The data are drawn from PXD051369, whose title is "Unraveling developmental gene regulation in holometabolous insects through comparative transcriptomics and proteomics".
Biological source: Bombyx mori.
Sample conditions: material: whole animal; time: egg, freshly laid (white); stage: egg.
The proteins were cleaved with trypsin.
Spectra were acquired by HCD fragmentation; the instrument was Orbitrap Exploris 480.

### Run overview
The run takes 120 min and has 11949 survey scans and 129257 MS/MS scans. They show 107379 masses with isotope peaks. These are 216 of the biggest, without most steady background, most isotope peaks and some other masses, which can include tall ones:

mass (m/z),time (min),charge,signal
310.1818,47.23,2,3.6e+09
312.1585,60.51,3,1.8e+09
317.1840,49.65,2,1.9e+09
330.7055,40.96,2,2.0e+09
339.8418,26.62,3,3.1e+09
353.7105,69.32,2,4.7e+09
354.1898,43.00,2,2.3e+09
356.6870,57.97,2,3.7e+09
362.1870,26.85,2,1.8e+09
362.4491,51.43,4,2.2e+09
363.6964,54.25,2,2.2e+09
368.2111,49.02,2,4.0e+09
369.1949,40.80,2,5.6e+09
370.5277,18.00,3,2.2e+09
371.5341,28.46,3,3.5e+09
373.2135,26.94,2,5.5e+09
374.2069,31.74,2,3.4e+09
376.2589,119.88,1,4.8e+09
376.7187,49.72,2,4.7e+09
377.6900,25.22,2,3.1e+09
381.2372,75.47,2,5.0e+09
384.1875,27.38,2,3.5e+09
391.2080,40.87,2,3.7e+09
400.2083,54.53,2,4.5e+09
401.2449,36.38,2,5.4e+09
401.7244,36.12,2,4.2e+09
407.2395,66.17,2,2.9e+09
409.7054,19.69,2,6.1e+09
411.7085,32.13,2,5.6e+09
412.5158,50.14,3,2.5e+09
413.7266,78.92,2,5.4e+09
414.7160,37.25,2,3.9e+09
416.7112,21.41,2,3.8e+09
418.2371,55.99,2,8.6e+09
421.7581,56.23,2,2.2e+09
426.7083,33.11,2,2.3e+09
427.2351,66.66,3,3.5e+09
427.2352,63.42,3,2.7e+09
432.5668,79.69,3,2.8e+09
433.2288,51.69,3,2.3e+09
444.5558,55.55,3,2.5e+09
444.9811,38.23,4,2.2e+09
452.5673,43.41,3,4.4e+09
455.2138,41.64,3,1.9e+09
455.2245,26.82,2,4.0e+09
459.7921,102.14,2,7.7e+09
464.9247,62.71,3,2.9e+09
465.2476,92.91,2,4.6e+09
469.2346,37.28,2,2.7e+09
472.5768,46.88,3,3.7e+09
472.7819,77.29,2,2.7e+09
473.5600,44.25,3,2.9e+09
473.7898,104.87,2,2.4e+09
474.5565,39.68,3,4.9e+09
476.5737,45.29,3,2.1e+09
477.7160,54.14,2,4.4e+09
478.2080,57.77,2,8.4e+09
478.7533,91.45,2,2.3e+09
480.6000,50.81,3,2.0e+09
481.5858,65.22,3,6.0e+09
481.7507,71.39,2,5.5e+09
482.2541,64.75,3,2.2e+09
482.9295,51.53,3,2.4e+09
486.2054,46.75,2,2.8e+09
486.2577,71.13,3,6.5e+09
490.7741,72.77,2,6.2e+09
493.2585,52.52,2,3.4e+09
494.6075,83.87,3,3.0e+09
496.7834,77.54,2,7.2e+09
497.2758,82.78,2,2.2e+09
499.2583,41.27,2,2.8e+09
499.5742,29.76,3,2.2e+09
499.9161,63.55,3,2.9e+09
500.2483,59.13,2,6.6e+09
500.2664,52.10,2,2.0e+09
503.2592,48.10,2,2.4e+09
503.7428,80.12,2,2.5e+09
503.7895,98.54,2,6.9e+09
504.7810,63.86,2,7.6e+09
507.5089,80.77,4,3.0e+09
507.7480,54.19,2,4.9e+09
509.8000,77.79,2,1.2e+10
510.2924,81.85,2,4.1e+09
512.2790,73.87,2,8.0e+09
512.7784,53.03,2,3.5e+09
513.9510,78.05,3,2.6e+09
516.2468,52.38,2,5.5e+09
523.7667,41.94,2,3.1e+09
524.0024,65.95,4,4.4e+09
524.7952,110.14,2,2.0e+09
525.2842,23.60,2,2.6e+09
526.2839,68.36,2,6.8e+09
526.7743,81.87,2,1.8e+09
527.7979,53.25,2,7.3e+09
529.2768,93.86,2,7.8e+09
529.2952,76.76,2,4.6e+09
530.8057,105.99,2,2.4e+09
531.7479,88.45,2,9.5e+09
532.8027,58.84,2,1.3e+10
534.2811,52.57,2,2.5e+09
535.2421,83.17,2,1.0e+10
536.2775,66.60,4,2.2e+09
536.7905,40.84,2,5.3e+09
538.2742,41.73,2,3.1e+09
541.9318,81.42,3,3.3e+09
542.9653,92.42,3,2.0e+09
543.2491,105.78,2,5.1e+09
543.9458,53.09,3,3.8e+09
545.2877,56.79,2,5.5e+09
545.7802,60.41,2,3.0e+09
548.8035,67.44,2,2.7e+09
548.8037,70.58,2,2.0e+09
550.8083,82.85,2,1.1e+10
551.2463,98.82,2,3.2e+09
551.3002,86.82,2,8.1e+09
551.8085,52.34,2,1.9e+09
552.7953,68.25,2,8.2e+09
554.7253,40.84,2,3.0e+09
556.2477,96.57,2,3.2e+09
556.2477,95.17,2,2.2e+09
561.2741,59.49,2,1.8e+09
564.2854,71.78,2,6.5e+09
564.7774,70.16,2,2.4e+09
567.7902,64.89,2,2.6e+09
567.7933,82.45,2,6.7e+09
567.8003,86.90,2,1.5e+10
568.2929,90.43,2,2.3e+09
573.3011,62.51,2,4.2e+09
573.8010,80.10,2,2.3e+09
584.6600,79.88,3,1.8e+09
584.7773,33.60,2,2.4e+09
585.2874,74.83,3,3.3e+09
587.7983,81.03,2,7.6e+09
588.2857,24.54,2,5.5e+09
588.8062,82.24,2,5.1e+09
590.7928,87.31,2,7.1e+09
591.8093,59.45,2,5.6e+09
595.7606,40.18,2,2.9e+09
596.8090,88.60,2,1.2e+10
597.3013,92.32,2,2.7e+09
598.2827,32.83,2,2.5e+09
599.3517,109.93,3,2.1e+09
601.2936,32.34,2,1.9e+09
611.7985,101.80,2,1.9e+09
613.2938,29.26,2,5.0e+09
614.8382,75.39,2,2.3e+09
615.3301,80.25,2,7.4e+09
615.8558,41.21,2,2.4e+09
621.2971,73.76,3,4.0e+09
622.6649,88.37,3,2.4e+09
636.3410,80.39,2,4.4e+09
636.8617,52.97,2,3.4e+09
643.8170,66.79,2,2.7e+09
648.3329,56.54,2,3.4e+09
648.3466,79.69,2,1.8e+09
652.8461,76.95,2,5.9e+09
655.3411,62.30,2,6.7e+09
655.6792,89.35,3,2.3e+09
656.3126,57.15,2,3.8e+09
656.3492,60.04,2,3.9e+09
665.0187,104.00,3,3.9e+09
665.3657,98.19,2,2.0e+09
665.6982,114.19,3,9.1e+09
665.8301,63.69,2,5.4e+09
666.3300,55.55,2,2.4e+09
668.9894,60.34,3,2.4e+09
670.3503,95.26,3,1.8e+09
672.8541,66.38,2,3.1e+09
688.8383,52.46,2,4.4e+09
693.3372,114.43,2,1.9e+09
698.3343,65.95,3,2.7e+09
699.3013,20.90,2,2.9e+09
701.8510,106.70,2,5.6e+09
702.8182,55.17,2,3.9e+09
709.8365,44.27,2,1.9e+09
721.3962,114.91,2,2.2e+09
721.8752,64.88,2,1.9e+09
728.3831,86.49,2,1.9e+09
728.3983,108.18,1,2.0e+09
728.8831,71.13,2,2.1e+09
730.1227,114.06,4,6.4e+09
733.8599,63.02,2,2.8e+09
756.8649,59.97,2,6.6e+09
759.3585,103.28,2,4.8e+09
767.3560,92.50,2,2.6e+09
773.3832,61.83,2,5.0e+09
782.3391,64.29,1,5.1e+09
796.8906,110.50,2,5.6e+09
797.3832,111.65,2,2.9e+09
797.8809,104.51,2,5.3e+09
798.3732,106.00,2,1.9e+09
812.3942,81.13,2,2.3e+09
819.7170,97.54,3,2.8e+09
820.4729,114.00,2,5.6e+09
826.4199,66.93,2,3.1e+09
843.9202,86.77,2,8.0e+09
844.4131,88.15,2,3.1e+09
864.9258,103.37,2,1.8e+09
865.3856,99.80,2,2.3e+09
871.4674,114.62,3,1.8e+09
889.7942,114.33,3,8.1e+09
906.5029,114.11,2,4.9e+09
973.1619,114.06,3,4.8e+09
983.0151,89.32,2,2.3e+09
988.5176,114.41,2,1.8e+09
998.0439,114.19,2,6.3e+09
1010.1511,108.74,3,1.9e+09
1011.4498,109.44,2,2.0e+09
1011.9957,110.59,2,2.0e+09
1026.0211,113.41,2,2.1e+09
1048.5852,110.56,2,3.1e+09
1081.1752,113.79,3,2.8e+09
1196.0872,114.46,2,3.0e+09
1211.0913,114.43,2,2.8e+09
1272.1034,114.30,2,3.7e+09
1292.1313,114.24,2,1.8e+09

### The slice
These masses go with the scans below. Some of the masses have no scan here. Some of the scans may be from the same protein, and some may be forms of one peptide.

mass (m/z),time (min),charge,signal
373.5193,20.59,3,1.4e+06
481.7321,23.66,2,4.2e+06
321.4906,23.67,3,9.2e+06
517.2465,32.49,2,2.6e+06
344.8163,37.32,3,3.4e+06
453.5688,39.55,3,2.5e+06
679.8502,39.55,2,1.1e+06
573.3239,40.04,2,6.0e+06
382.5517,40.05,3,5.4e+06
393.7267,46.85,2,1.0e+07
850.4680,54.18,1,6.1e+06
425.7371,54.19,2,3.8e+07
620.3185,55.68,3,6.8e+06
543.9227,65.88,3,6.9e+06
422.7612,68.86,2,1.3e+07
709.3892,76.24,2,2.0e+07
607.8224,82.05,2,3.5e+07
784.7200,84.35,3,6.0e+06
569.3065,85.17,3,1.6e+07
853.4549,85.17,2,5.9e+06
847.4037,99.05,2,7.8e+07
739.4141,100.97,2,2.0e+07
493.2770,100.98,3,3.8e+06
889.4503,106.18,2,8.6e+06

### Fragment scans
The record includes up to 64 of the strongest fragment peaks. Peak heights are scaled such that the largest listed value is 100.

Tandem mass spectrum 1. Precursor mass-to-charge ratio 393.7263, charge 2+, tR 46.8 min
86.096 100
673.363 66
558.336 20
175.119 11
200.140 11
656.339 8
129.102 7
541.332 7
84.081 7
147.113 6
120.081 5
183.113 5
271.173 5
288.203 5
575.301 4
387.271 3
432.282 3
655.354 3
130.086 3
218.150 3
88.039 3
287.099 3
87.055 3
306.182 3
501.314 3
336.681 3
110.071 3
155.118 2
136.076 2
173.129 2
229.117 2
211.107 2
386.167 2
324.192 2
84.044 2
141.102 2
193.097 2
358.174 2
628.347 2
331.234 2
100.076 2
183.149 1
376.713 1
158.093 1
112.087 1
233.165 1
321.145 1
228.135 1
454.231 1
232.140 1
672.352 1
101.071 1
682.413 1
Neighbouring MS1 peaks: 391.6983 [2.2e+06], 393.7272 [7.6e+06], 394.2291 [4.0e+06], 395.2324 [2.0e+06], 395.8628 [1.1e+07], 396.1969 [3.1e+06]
Peptide call: LN(deam)GNVLR
Assignment confidence: 0.99
Source protein: PCI domain-containing protein (101746211, A0A8R2AR52)
Explained peaks: 175.119 [y1], 288.203 [y2], 387.271 [y3], 501.314 [y4], 558.336 [y5], 673.363 [y6], 229.117 [b2], 158.093 [y1-NH3], 656.339 [y6-NH3], 211.107 [b2-H2O], 287.099 [N(deam)GN internal], 386.167 [N(deam)GNV internal], 86.096 [imm. L/I], 87.055 [imm. N], 112.087 [imm. R-NH3]

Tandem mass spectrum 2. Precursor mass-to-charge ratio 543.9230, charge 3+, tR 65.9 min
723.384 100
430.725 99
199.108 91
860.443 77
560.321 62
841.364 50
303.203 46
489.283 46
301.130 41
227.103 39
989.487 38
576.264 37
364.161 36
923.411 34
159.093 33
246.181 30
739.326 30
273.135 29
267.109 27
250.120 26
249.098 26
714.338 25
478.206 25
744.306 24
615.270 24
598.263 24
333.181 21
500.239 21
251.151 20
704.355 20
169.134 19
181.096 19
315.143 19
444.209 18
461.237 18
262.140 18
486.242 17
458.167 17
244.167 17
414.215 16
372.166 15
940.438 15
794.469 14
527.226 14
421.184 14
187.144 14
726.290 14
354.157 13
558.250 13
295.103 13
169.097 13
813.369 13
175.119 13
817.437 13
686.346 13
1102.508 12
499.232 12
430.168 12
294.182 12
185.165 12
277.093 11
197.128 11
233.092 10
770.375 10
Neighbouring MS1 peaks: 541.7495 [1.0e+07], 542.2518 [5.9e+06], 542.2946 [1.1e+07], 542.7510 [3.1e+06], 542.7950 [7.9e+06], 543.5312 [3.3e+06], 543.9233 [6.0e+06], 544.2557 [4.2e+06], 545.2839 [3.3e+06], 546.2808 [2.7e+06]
Peptide call: NYLHYSLYDQADK
Assignment confidence: 0.90
Source protein: PCI domain-containing protein (101746211, A0A8R2AR52)
Explained peaks: 262.140 [y2], 333.181 [y3], 461.237 [y4], 576.264 [y5], 739.326 [y6], 1102.508 [y9], 444.209 [y4-NH3], 558.250 [y5-H2O], 250.120 [a2]

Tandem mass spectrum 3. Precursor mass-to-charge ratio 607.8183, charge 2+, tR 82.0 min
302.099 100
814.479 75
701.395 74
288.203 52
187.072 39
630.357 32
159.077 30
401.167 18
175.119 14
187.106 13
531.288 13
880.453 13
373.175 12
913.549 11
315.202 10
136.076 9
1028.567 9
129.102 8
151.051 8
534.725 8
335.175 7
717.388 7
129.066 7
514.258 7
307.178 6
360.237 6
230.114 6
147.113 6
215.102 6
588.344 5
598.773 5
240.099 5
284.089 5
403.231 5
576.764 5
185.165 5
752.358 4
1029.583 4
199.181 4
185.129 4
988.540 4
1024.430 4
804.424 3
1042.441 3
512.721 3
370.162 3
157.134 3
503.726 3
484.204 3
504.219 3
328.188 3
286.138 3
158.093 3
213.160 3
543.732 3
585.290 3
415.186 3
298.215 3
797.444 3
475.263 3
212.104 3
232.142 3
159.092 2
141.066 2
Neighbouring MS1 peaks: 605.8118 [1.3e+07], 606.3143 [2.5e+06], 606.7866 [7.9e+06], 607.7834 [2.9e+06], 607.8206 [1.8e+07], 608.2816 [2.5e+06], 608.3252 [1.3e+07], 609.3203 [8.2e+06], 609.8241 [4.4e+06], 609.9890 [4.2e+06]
Peptide call: DADVLAVQDLR
Assignment confidence: 0.90
Source protein: PCI domain-containing protein (101746211, A0A8R2AR52)
Explained peaks: 175.119 [y1], 288.203 [y2], 403.231 [y3], 531.288 [y4], 630.357 [y5], 701.395 [y6], 814.479 [y7], 913.549 [y8], 1028.567 [y9], 187.072 [b2], 302.099 [b3], 401.167 [b4], 585.290 [b6], 158.093 [y1-NH3], 284.089 [b3-H2O], 159.077 [a2], 373.175 [a4], 157.134 [LA-CO internal], 185.129 [LA internal], 185.165 [VL-CO internal], 187.106 [DV-CO internal], 213.160 [VL internal], 215.102 [DV internal], 286.138 [ADV internal], 328.188 [DVL internal]

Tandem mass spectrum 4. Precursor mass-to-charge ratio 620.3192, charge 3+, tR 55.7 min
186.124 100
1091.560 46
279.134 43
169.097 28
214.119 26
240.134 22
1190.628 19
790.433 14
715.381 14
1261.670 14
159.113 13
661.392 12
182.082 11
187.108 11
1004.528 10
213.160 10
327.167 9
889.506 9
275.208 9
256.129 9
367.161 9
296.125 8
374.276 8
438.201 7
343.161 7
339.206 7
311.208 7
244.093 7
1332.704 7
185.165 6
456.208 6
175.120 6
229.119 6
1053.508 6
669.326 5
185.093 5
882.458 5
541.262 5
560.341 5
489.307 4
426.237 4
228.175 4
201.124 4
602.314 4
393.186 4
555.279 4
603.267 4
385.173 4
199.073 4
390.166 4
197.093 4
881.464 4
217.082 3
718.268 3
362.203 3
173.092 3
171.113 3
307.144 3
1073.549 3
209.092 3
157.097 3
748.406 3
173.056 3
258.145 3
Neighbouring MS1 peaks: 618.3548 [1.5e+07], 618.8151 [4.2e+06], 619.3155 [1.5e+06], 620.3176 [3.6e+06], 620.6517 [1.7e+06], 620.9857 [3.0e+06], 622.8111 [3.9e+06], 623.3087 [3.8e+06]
Peptide call: NVESPAAVSDVETADVKK
Assignment confidence: 0.99
Source protein: PCI domain-containing protein (101746211, A0A8R2AR52)
Explained peaks: 275.208 [y2], 374.276 [y3], 489.307 [y4], 560.341 [y5], 661.392 [y6], 790.433 [y7], 889.506 [y8], 1004.528 [y9], 1091.560 [y10], 1190.628 [y11], 1261.670 [y12], 1332.704 [y13], 715.381 [y14 2+], 214.119 [b2], 343.161 [b3], 669.326 [b7], 1073.549 [y10-H2O], 197.093 [b2-NH3], 186.124 [a2], 157.097 [SP-CO internal], 159.113 [VS-CO internal], 169.097 [PA internal], 171.113 [AV internal], 173.092 [TA internal], 185.093 [SP internal], 187.108 [VS internal], 199.073 [ES-H2O internal], 201.124 [VE-CO internal], 217.082 [ES internal], 229.119 [VE internal], 240.134 [PAA internal], 256.129 [SPA internal], 258.145 [AVS internal], 327.167 [SPAA internal], 339.206 [PAAV internal], 385.173 [ESPA internal], 426.237 [PAAVS internal], 541.262 [PAAVSD internal]

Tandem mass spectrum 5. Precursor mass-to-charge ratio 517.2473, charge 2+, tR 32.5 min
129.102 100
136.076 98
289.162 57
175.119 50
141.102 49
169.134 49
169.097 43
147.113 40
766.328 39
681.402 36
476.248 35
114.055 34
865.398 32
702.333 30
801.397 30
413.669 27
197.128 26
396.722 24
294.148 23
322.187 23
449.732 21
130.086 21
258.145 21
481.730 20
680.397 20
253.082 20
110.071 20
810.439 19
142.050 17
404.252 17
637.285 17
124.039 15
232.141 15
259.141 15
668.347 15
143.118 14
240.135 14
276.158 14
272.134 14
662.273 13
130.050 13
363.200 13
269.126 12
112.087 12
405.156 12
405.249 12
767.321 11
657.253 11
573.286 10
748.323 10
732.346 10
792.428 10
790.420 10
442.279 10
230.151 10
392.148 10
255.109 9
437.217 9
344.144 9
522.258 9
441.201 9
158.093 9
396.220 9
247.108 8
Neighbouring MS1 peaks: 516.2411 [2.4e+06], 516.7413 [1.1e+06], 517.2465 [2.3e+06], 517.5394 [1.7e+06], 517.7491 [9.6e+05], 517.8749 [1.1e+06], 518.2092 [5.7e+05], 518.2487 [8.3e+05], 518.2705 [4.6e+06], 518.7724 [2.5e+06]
Peptide call: APVEDVEM(ox)K
Assignment confidence: 0.99
Source protein: PCI domain-containing protein (101746211, A0A8R2AR52)
Explained peaks: 147.113 [y1], 294.148 [y2], 522.258 [y4], 637.285 [y5], 766.328 [y6], 865.398 [y7], 481.730 [y8 2+], 169.097 [b2], 129.102 [y1-H2O], 130.086 [y1-NH3], 230.151 [y2-CH4SO], 573.286 [y5-CH4SO], 702.333 [y6-CH4SO], 748.323 [y6-H2O], 801.397 [y7-CH4SO], 449.732 [y8-CH4SO 2+], 141.102 [a2], 344.144 [VED internal], 441.201 [PVED internal]

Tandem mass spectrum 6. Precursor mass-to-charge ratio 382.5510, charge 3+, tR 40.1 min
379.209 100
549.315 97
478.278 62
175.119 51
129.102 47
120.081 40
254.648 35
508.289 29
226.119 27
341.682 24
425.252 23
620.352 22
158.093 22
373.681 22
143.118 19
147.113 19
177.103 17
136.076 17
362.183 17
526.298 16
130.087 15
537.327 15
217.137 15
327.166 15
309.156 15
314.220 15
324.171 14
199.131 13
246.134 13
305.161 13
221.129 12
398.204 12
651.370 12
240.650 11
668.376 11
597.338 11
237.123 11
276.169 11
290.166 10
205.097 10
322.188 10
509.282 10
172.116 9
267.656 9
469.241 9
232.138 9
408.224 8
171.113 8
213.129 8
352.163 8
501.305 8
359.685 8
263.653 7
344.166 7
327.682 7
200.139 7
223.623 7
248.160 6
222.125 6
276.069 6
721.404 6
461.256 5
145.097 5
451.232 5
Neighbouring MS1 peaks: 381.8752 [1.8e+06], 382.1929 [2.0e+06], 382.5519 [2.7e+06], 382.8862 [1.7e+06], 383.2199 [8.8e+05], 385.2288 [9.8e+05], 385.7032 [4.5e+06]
Peptide call: KAPQTAAVGFR
Assignment confidence: 0.99
Source protein: PCI domain-containing protein (101746211, A0A8R2AR52)
Explained peaks: 175.119 [y1], 322.188 [y2], 379.209 [y3], 478.278 [y4], 549.315 [y5], 620.352 [y6], 721.404 [y7], 509.282 [y10 2+], 200.139 [b2], 425.252 [b4], 213.129 [b4 2+], 526.298 [b5], 263.653 [b5 2+], 597.338 [b6], 668.376 [b7], 158.093 [y1-NH3], 305.161 [y2-NH3], 362.183 [y3-NH3], 461.256 [y4-NH3], 408.224 [b4-NH3], 508.289 [b5-H2O], 254.648 [b5-H2O 2+], 290.166 [b6-H2O 2+], 143.118 [AV-CO internal], 171.113 [AV internal], 177.103 [GF-CO internal], 205.097 [GF internal], 226.119 [PQ internal], 309.156 [PQT-H2O internal], 327.166 [PQT internal], 398.204 [APQT internal], 469.241 [PQTAA internal], 120.081 [imm. F]

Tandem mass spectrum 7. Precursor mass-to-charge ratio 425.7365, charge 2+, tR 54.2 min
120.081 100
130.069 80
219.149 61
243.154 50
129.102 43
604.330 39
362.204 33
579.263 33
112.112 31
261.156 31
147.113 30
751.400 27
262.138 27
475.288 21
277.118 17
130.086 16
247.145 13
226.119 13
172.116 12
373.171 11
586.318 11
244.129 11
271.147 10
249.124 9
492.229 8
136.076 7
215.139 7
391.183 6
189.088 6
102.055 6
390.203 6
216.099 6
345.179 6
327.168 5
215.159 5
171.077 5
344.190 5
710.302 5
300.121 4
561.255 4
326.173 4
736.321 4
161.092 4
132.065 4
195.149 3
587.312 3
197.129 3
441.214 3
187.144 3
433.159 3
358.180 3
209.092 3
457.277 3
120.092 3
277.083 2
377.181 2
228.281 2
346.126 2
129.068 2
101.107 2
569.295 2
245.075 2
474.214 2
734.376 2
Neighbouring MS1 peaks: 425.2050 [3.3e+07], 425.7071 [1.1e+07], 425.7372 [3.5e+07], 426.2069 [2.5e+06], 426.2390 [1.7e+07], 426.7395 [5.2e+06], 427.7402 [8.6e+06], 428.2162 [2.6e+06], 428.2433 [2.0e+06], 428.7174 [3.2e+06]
Peptide call: VFELTNK
Assignment confidence: 0.99
Source protein: PCI domain-containing protein (101746211, A0A8R2AR52)
Explained peaks: 147.113 [y1], 261.156 [y2], 362.204 [y3], 475.288 [y4], 604.330 [y5], 751.400 [y6], 247.145 [b2], 129.102 [y1-H2O], 130.086 [y1-NH3], 244.129 [y2-NH3], 344.190 [y3-H2O], 345.179 [y3-NH3], 457.277 [y4-H2O], 586.318 [y5-H2O], 734.376 [y6-NH3], 358.180 [b3-H2O], 219.149 [a2], 187.144 [LT-CO internal], 197.129 [LT-H2O internal], 215.139 [LT internal], 216.099 [TN internal], 249.124 [FE-CO internal], 277.118 [FE internal], 390.203 [FEL internal], 101.107 [imm. K], 102.055 [imm. E], 120.081 [imm. F]

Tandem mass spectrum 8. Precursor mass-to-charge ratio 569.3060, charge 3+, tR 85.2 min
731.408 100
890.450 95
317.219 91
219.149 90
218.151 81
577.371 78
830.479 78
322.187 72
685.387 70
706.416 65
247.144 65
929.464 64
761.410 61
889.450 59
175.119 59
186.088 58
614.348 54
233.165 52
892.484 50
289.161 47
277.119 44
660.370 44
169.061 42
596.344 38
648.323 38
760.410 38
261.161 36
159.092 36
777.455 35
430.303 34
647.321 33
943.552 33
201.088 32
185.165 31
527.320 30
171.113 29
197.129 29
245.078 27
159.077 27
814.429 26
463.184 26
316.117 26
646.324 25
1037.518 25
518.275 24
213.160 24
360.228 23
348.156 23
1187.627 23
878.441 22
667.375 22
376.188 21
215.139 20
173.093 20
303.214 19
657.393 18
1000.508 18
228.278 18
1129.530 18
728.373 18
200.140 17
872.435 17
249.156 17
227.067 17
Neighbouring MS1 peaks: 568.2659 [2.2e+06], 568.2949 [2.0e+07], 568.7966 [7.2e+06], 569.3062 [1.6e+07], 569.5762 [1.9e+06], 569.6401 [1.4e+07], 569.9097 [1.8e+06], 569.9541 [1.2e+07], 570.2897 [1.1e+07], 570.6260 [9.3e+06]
Peptide call: KLGLDSAEDAEFIVAK
Assignment confidence: 0.99
Source protein: PCI domain-containing protein (101746211, A0A8R2AR52)
Explained peaks: 218.151 [y2], 317.219 [y3], 430.303 [y4], 577.371 [y5], 706.416 [y6], 777.455 [y7], 892.484 [y8], 527.320 [b5], 614.348 [b6], 685.387 [b7], 814.429 [b8], 929.464 [b9], 1000.508 [b10], 1129.530 [b11], 200.140 [y2-H2O], 760.410 [y7-NH3], 596.344 [b6-H2O], 667.375 [b7-H2O], 657.393 [a7], 316.117 [AED internal], 348.156 [AEF internal], 360.228 [FIV internal], 463.184 [DAEF internal]
Likely interfering peptide: GQFSTDELVAEVEKR (3+), giving 175.119 [y1], 186.088 [b2], 303.214 [y2], 660.370 [y5], 731.408 [y6], 830.479 [y7], 1187.627 [y10]

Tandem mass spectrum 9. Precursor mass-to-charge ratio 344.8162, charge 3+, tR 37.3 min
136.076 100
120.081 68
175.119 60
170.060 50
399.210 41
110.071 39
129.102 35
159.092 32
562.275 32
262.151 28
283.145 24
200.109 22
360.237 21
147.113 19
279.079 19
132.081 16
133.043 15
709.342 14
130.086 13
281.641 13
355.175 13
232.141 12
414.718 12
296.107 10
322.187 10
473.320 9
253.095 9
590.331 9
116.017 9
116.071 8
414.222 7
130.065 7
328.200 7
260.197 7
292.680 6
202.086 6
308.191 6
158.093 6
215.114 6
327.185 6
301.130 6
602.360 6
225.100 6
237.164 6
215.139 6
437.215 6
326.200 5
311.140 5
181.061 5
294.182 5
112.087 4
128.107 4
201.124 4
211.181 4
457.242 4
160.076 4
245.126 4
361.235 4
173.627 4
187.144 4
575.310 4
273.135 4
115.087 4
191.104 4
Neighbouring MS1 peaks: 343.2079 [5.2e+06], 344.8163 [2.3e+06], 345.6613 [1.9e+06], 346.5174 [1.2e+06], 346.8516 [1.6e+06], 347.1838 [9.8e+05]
Peptide call: C(cam)YFYHSR
Assignment confidence: 0.99
Source protein: PCI domain-containing protein (101746211, A0A8R2AR52)
Explained peaks: 175.119 [y1], 262.151 [y2], 399.210 [y3], 200.109 [y3 2+], 562.275 [y4], 281.641 [y4 2+], 709.342 [y5], 355.175 [y5 2+], 158.093 [y1-NH3], 245.126 [y2-NH3], 191.104 [y3-H2O 2+], 133.043 [a1], 296.107 [a2], 225.100 [HS internal], 273.135 [YH-CO internal], 283.145 [YF-CO internal], 301.130 [YH internal], 311.140 [YF internal], 110.071 [imm. H], 112.087 [imm. R-NH3], 120.081 [imm. F], 136.076 [imm. Y]

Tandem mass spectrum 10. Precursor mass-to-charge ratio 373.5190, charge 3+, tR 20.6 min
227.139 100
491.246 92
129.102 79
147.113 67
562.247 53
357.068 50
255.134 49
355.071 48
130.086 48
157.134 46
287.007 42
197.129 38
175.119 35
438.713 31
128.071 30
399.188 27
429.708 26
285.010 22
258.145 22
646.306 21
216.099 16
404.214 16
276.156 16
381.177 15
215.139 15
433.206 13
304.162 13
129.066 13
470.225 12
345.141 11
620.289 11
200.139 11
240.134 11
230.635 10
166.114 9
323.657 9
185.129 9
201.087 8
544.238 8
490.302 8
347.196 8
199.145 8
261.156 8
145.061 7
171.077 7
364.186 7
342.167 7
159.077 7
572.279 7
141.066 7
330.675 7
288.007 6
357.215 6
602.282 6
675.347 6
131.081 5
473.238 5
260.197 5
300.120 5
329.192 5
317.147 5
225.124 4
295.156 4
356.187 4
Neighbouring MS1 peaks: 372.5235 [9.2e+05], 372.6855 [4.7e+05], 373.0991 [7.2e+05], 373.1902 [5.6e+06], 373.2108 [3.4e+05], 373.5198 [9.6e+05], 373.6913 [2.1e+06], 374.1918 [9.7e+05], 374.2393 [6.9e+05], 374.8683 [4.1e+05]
Peptide call: ELESAEERR
Assignment confidence: 0.90
Source protein: PCI domain-containing protein (101746211, A0A8R2AR52)
Explained peaks: 175.119 [y1], 166.114 [y2 2+], 230.635 [y3 2+], 295.156 [y4 2+], 330.675 [y5 2+], 438.713 [y7 2+], 572.279 [y4-NH3], 429.708 [y7-H2O 2+], 225.124 [b2-H2O], 215.139 [a2]

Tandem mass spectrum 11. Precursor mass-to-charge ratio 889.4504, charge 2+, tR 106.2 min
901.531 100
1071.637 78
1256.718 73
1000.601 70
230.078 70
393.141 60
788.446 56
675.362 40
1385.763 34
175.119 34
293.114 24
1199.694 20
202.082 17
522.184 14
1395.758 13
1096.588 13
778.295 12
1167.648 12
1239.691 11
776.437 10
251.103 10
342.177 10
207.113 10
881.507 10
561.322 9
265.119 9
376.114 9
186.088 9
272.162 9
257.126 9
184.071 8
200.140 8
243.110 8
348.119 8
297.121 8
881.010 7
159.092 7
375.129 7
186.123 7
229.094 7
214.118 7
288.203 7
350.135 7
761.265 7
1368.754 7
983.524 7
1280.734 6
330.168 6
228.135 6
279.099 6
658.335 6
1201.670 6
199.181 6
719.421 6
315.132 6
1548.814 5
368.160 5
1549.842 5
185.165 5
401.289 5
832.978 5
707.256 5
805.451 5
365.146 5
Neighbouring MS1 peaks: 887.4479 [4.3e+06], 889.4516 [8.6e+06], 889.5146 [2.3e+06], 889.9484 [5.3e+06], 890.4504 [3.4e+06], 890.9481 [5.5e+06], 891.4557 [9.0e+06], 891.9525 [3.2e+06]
Peptide call: NDYEGQAVIINC(cam)LLR
Assignment confidence: 0.99
Source protein: PCI domain-containing protein (101746211, A0A8R2AR52)
Explained peaks: 175.119 [y1], 288.203 [y2], 401.289 [y3], 561.322 [y4], 675.362 [y5], 788.446 [y6], 901.531 [y7], 1000.601 [y8], 1071.637 [y9], 1199.694 [y10], 1256.718 [y11], 1385.763 [y12], 1548.814 [y13], 230.078 [b2], 393.141 [b3], 522.184 [b4], 778.295 [b7], 658.335 [y5-NH3], 1239.691 [y11-NH3], 375.129 [b3-H2O], 376.114 [b3-NH3], 202.082 [a2], 365.146 [a3], 186.088 [GQ internal], 200.140 [IN-CO internal], 228.135 [IN internal], 251.103 [DY-CO internal], 257.126 [GQA internal], 265.119 [YE-CO internal], 279.099 [DY internal], 293.114 [YE internal], 297.121 [EGQ-H2O internal], 315.132 [EGQ internal], 350.135 [YEG internal]

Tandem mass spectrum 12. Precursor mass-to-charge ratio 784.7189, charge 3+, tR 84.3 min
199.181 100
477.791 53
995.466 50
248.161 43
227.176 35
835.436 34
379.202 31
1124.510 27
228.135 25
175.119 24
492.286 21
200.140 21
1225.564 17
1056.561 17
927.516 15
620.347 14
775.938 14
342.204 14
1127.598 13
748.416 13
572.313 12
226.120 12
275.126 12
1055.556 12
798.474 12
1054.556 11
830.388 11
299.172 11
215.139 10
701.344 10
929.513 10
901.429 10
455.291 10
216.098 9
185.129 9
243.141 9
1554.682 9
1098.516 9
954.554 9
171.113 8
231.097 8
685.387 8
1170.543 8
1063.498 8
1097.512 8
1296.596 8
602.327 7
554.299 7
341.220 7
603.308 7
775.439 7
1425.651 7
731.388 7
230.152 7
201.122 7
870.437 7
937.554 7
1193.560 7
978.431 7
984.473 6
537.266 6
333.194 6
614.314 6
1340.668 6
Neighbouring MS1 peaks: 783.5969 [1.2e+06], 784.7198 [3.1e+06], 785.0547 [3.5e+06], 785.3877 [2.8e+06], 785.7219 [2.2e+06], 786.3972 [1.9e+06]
Peptide call: LLDTNKLEEATEC(cam)SQQLMTK
Assignment confidence: 0.99
Source protein: PCI domain-containing protein (101746211, A0A8R2AR52)
Explained peaks: 248.161 [y2], 379.202 [y3], 492.286 [y4], 620.347 [y5], 835.436 [y7], 995.466 [y8], 1124.510 [y9], 1225.564 [y10], 1296.596 [y11], 1425.651 [y12], 1554.682 [y13], 1063.498 [y18 2+], 227.176 [b2], 342.204 [b3], 685.387 [b6], 798.474 [b7], 927.516 [b8], 1056.561 [b9], 1127.598 [b10], 230.152 [y2-H2O], 1340.668 [b12-NH3], 199.181 [a2], 216.098 [TN internal], 231.097 [TE internal]

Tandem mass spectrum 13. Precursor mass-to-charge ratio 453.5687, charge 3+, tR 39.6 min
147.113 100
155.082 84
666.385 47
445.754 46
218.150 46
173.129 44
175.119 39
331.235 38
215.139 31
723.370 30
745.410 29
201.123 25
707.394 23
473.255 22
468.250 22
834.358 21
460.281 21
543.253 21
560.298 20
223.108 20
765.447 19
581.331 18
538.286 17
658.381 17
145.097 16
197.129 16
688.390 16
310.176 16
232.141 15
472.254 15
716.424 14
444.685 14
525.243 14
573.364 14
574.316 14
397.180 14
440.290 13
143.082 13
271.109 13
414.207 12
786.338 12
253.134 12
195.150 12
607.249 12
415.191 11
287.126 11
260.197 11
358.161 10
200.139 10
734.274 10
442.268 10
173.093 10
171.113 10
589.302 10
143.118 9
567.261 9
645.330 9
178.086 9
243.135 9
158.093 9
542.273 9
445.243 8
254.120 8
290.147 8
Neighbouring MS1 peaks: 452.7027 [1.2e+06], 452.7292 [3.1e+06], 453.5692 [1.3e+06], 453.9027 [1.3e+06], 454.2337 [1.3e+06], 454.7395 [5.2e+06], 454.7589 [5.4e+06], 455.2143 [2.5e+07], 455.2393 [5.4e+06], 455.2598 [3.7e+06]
Peptide call: EREQQDLELAK
Assignment confidence: 0.99
Source protein: PCI domain-containing protein (101746211, A0A8R2AR52)
Explained peaks: 147.113 [y1], 218.150 [y2], 331.235 [y3], 460.281 [y4], 573.364 [y5], 688.390 [y6], 415.191 [b3], 543.253 [b4], 786.338 [b6], 200.139 [y2-H2O], 201.123 [y2-NH3], 442.268 [y4-H2O], 397.180 [b3-H2O], 525.243 [b4-H2O], 358.161 [DLE internal], 542.273 [REQQ internal]

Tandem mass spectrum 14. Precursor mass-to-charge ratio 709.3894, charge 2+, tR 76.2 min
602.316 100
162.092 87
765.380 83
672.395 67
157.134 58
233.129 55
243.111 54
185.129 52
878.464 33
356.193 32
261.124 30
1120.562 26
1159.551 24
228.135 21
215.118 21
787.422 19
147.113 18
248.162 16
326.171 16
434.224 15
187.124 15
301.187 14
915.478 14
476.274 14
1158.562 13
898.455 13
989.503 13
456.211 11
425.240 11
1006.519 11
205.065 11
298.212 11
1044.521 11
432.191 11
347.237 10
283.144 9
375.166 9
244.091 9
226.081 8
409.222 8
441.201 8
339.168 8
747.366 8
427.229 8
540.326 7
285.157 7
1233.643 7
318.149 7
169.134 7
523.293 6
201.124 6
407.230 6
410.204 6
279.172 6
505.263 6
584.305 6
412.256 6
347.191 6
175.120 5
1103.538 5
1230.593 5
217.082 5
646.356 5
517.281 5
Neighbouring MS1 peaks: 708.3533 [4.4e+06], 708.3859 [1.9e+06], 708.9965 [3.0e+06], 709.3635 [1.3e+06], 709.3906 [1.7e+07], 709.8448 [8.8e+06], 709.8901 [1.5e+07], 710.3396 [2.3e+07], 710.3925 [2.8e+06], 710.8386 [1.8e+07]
Peptide call: AIINQIYPASAEK
Assignment confidence: 0.99
Source protein: PCI domain-containing protein (101746211, A0A8R2AR52)
Explained peaks: 147.113 [y1], 347.191 [y3], 434.224 [y4], 505.263 [y5], 602.316 [y6], 765.380 [y7], 878.464 [y8], 1006.519 [y9], 1120.562 [y10], 1233.643 [y11], 185.129 [b2], 298.212 [b3], 412.256 [b4], 584.305 [y6-H2O], 747.366 [y7-H2O], 989.503 [y9-NH3], 1103.538 [y10-NH3], 523.293 [b5-NH3], 157.134 [a2], 356.193 [INQ internal], 456.211 [PASAE internal]

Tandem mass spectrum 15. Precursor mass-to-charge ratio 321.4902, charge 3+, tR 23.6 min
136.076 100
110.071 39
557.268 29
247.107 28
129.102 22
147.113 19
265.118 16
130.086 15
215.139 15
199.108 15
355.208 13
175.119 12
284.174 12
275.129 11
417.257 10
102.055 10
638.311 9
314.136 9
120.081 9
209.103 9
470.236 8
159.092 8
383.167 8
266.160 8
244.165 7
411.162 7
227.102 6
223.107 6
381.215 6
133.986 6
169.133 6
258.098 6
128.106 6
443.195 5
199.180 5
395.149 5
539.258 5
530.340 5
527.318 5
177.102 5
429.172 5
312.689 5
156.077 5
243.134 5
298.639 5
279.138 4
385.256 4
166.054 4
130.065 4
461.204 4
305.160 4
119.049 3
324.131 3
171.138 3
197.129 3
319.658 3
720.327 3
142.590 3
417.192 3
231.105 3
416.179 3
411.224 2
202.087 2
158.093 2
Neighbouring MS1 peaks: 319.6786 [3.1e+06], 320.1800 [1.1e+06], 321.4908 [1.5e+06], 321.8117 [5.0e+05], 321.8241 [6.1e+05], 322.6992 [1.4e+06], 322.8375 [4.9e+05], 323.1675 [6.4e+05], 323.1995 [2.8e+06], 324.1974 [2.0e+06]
Peptide call: LEYSDAHK
Assignment confidence: 0.99
Source protein: PCI domain-containing protein (101746211, A0A8R2AR52)
Explained peaks: 147.113 [y1], 284.174 [y2], 142.590 [y2 2+], 355.208 [y3], 470.236 [y4], 557.268 [y5], 279.138 [y5 2+], 720.327 [y6], 243.134 [b2], 129.102 [y1-H2O], 130.086 [y1-NH3], 266.160 [y2-H2O], 539.258 [y5-H2O], 215.139 [a2], 209.103 [AH internal], 324.131 [DAH internal], 411.162 [SDAH internal], 102.055 [imm. E], 110.071 [imm. H], 136.076 [imm. Y]

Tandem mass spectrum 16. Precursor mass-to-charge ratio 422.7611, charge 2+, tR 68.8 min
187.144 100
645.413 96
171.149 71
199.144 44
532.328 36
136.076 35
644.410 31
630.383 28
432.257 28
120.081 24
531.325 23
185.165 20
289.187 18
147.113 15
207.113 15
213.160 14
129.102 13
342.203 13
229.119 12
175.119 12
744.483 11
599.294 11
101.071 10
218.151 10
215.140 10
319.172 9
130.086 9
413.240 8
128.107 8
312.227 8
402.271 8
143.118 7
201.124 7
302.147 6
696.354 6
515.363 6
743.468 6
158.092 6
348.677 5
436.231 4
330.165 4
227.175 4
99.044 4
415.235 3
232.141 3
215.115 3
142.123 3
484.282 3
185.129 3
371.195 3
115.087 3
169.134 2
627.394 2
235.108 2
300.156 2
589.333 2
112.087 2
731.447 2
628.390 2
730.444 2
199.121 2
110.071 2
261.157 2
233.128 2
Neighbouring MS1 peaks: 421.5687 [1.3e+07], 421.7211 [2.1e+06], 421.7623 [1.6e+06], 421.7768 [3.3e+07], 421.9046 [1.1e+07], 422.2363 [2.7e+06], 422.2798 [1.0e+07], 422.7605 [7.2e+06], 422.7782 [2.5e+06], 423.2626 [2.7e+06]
Peptide call: TLDLIAAK
Assignment confidence: 0.99
Source protein: PCI domain-containing protein (101746211, A0A8R2AR52)
Explained peaks: 147.113 [y1], 218.151 [y2], 289.187 [y3], 402.271 [y4], 630.383 [y6], 743.468 [y7], 215.140 [b2], 330.165 [b3], 129.102 [y1-H2O], 130.086 [y1-NH3], 201.124 [y2-NH3], 187.144 [a2], 342.203 [LDL internal], 413.240 [DLIA internal]

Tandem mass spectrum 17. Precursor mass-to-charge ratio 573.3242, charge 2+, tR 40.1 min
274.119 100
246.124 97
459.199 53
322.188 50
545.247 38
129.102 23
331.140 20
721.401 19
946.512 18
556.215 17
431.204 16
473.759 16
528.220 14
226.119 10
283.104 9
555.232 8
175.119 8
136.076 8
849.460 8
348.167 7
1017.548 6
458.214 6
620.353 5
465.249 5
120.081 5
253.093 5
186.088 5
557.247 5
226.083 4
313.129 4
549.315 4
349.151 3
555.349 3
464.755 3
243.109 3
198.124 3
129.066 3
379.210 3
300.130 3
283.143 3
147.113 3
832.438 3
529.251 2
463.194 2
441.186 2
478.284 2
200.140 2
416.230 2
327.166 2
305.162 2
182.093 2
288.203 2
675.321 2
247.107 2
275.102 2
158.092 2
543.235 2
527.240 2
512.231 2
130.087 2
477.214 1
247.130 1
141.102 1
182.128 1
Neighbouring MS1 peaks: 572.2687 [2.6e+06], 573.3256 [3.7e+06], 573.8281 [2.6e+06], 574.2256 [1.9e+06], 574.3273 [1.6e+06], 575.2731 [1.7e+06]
The same neutral mass as scan 6, in a different charge state and at about the same time. Recurring here: scan 6's b2, y1, y2, y3, y5, y6 and y7.
Peptide call: KAPQTAAVGFR
Assignment confidence: 0.99
Source protein: PCI domain-containing protein (101746211, A0A8R2AR52)
Explained peaks: 175.119 [y1], 322.188 [y2], 379.210 [y3], 549.315 [y5], 620.353 [y6], 721.401 [y7], 849.460 [y8], 946.512 [y9], 473.759 [y9 2+], 1017.548 [y10], 200.140 [b2], 158.092 [y1-NH3], 305.162 [y2-NH3], 832.438 [y8-NH3], 416.230 [y8-H2O 2+], 464.755 [y9-H2O 2+], 465.249 [y9-NH3 2+], 182.128 [b2-H2O], 327.166 [PQT internal], 120.081 [imm. F]

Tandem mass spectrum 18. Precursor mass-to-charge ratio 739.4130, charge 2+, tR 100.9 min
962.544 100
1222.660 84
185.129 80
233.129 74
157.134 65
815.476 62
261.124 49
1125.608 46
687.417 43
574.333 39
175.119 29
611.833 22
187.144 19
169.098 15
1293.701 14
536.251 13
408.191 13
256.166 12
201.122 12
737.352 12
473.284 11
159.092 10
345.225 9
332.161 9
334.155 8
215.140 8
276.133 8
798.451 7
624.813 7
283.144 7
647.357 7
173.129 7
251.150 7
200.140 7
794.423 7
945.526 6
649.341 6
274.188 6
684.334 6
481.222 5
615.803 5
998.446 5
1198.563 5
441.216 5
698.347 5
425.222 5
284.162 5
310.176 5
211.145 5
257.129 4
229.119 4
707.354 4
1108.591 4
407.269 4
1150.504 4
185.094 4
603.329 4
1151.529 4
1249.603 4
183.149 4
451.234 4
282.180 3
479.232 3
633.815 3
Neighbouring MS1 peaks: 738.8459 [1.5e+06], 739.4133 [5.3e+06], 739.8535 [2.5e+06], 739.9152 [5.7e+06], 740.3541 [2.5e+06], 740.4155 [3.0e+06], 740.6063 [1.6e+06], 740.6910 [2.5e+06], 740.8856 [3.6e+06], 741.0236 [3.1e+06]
Peptide call: ALAPYFQLTQAVR
Assignment confidence: 0.99
Source protein: PCI domain-containing protein (101746211, A0A8R2AR52)
Explained peaks: 175.119 [y1], 274.188 [y2], 345.225 [y3], 473.284 [y4], 574.333 [y5], 687.417 [y6], 815.476 [y7], 962.544 [y8], 1125.608 [y9], 1222.660 [y10], 611.833 [y10 2+], 1293.701 [y11], 647.357 [y11 2+], 185.129 [b2], 256.166 [b3], 798.451 [y7-NH3], 945.526 [y8-NH3], 1108.591 [y9-NH3], 157.134 [a2], 169.098 [AP internal], 187.144 [LT-CO internal], 215.140 [LT internal], 233.129 [PY-CO internal], 261.124 [PY internal], 276.133 [FQ internal], 282.180 [LAP internal], 332.161 [APY internal], 408.191 [PYF internal], 479.232 [APYF internal], 536.251 [PYFQ internal]

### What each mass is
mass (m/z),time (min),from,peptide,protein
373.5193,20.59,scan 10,ELESAEERR,PCI domain-containing protein (A0A8R2AR52)
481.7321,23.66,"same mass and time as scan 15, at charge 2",LEYSDAHK,PCI domain-containing protein (A0A8R2AR52)
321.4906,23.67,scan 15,LEYSDAHK,PCI domain-containing protein (A0A8R2AR52)
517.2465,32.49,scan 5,APVEDVEM(ox)K,PCI domain-containing protein (A0A8R2AR52)
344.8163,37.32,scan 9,C(cam)YFYHSR,PCI domain-containing protein (A0A8R2AR52)
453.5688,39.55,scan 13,EREQQDLELAK,PCI domain-containing protein (A0A8R2AR52)
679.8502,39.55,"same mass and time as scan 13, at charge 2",EREQQDLELAK,PCI domain-containing protein (A0A8R2AR52)
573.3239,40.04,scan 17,KAPQTAAVGFR,PCI domain-containing protein (A0A8R2AR52)
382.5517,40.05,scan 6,KAPQTAAVGFR,PCI domain-containing protein (A0A8R2AR52)
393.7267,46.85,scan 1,LN(deam)GNVLR,PCI domain-containing protein (A0A8R2AR52)
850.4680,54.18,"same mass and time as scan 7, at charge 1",VFELTNK,PCI domain-containing protein (A0A8R2AR52)
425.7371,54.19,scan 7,VFELTNK,PCI domain-containing protein (A0A8R2AR52)
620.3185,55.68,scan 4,NVESPAAVSDVETADVKK,PCI domain-containing protein (A0A8R2AR52)
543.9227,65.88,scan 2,NYLHYSLYDQADK,PCI domain-containing protein (A0A8R2AR52)
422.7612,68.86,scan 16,TLDLIAAK,PCI domain-containing protein (A0A8R2AR52)
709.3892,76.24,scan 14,AIINQIYPASAEK,PCI domain-containing protein (A0A8R2AR52)
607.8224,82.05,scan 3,DADVLAVQDLR,PCI domain-containing protein (A0A8R2AR52)
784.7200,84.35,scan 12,LLDTNKLEEATEC(cam)SQQLMTK,PCI domain-containing protein (A0A8R2AR52)
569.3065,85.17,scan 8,KLGLDSAEDAEFIVAK,PCI domain-containing protein (A0A8R2AR52)
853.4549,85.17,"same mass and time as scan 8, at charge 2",KLGLDSAEDAEFIVAK,PCI domain-containing protein (A0A8R2AR52)
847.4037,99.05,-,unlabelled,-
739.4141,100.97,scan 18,ALAPYFQLTQAVR,PCI domain-containing protein (A0A8R2AR52)
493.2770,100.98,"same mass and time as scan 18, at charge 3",ALAPYFQLTQAVR,PCI domain-containing protein (A0A8R2AR52)
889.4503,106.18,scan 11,NDYEGQAVIINC(cam)LLR,PCI domain-containing protein (A0A8R2AR52)

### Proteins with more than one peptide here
- Scans 1, 2, 3, 4, 5, 6, 7, 8, 9, 10, 11, 12, 13, 14, 15, 16, 17 and 18: 17 peptides of PCI domain-containing protein (101746211, A0A8R2AR52). These scans cover residues 2-39, 71-90, 135-154, 162-183, 202-229, 260-267, 275-285, 316-328, 385-400 and 464-483 of its 494 residues.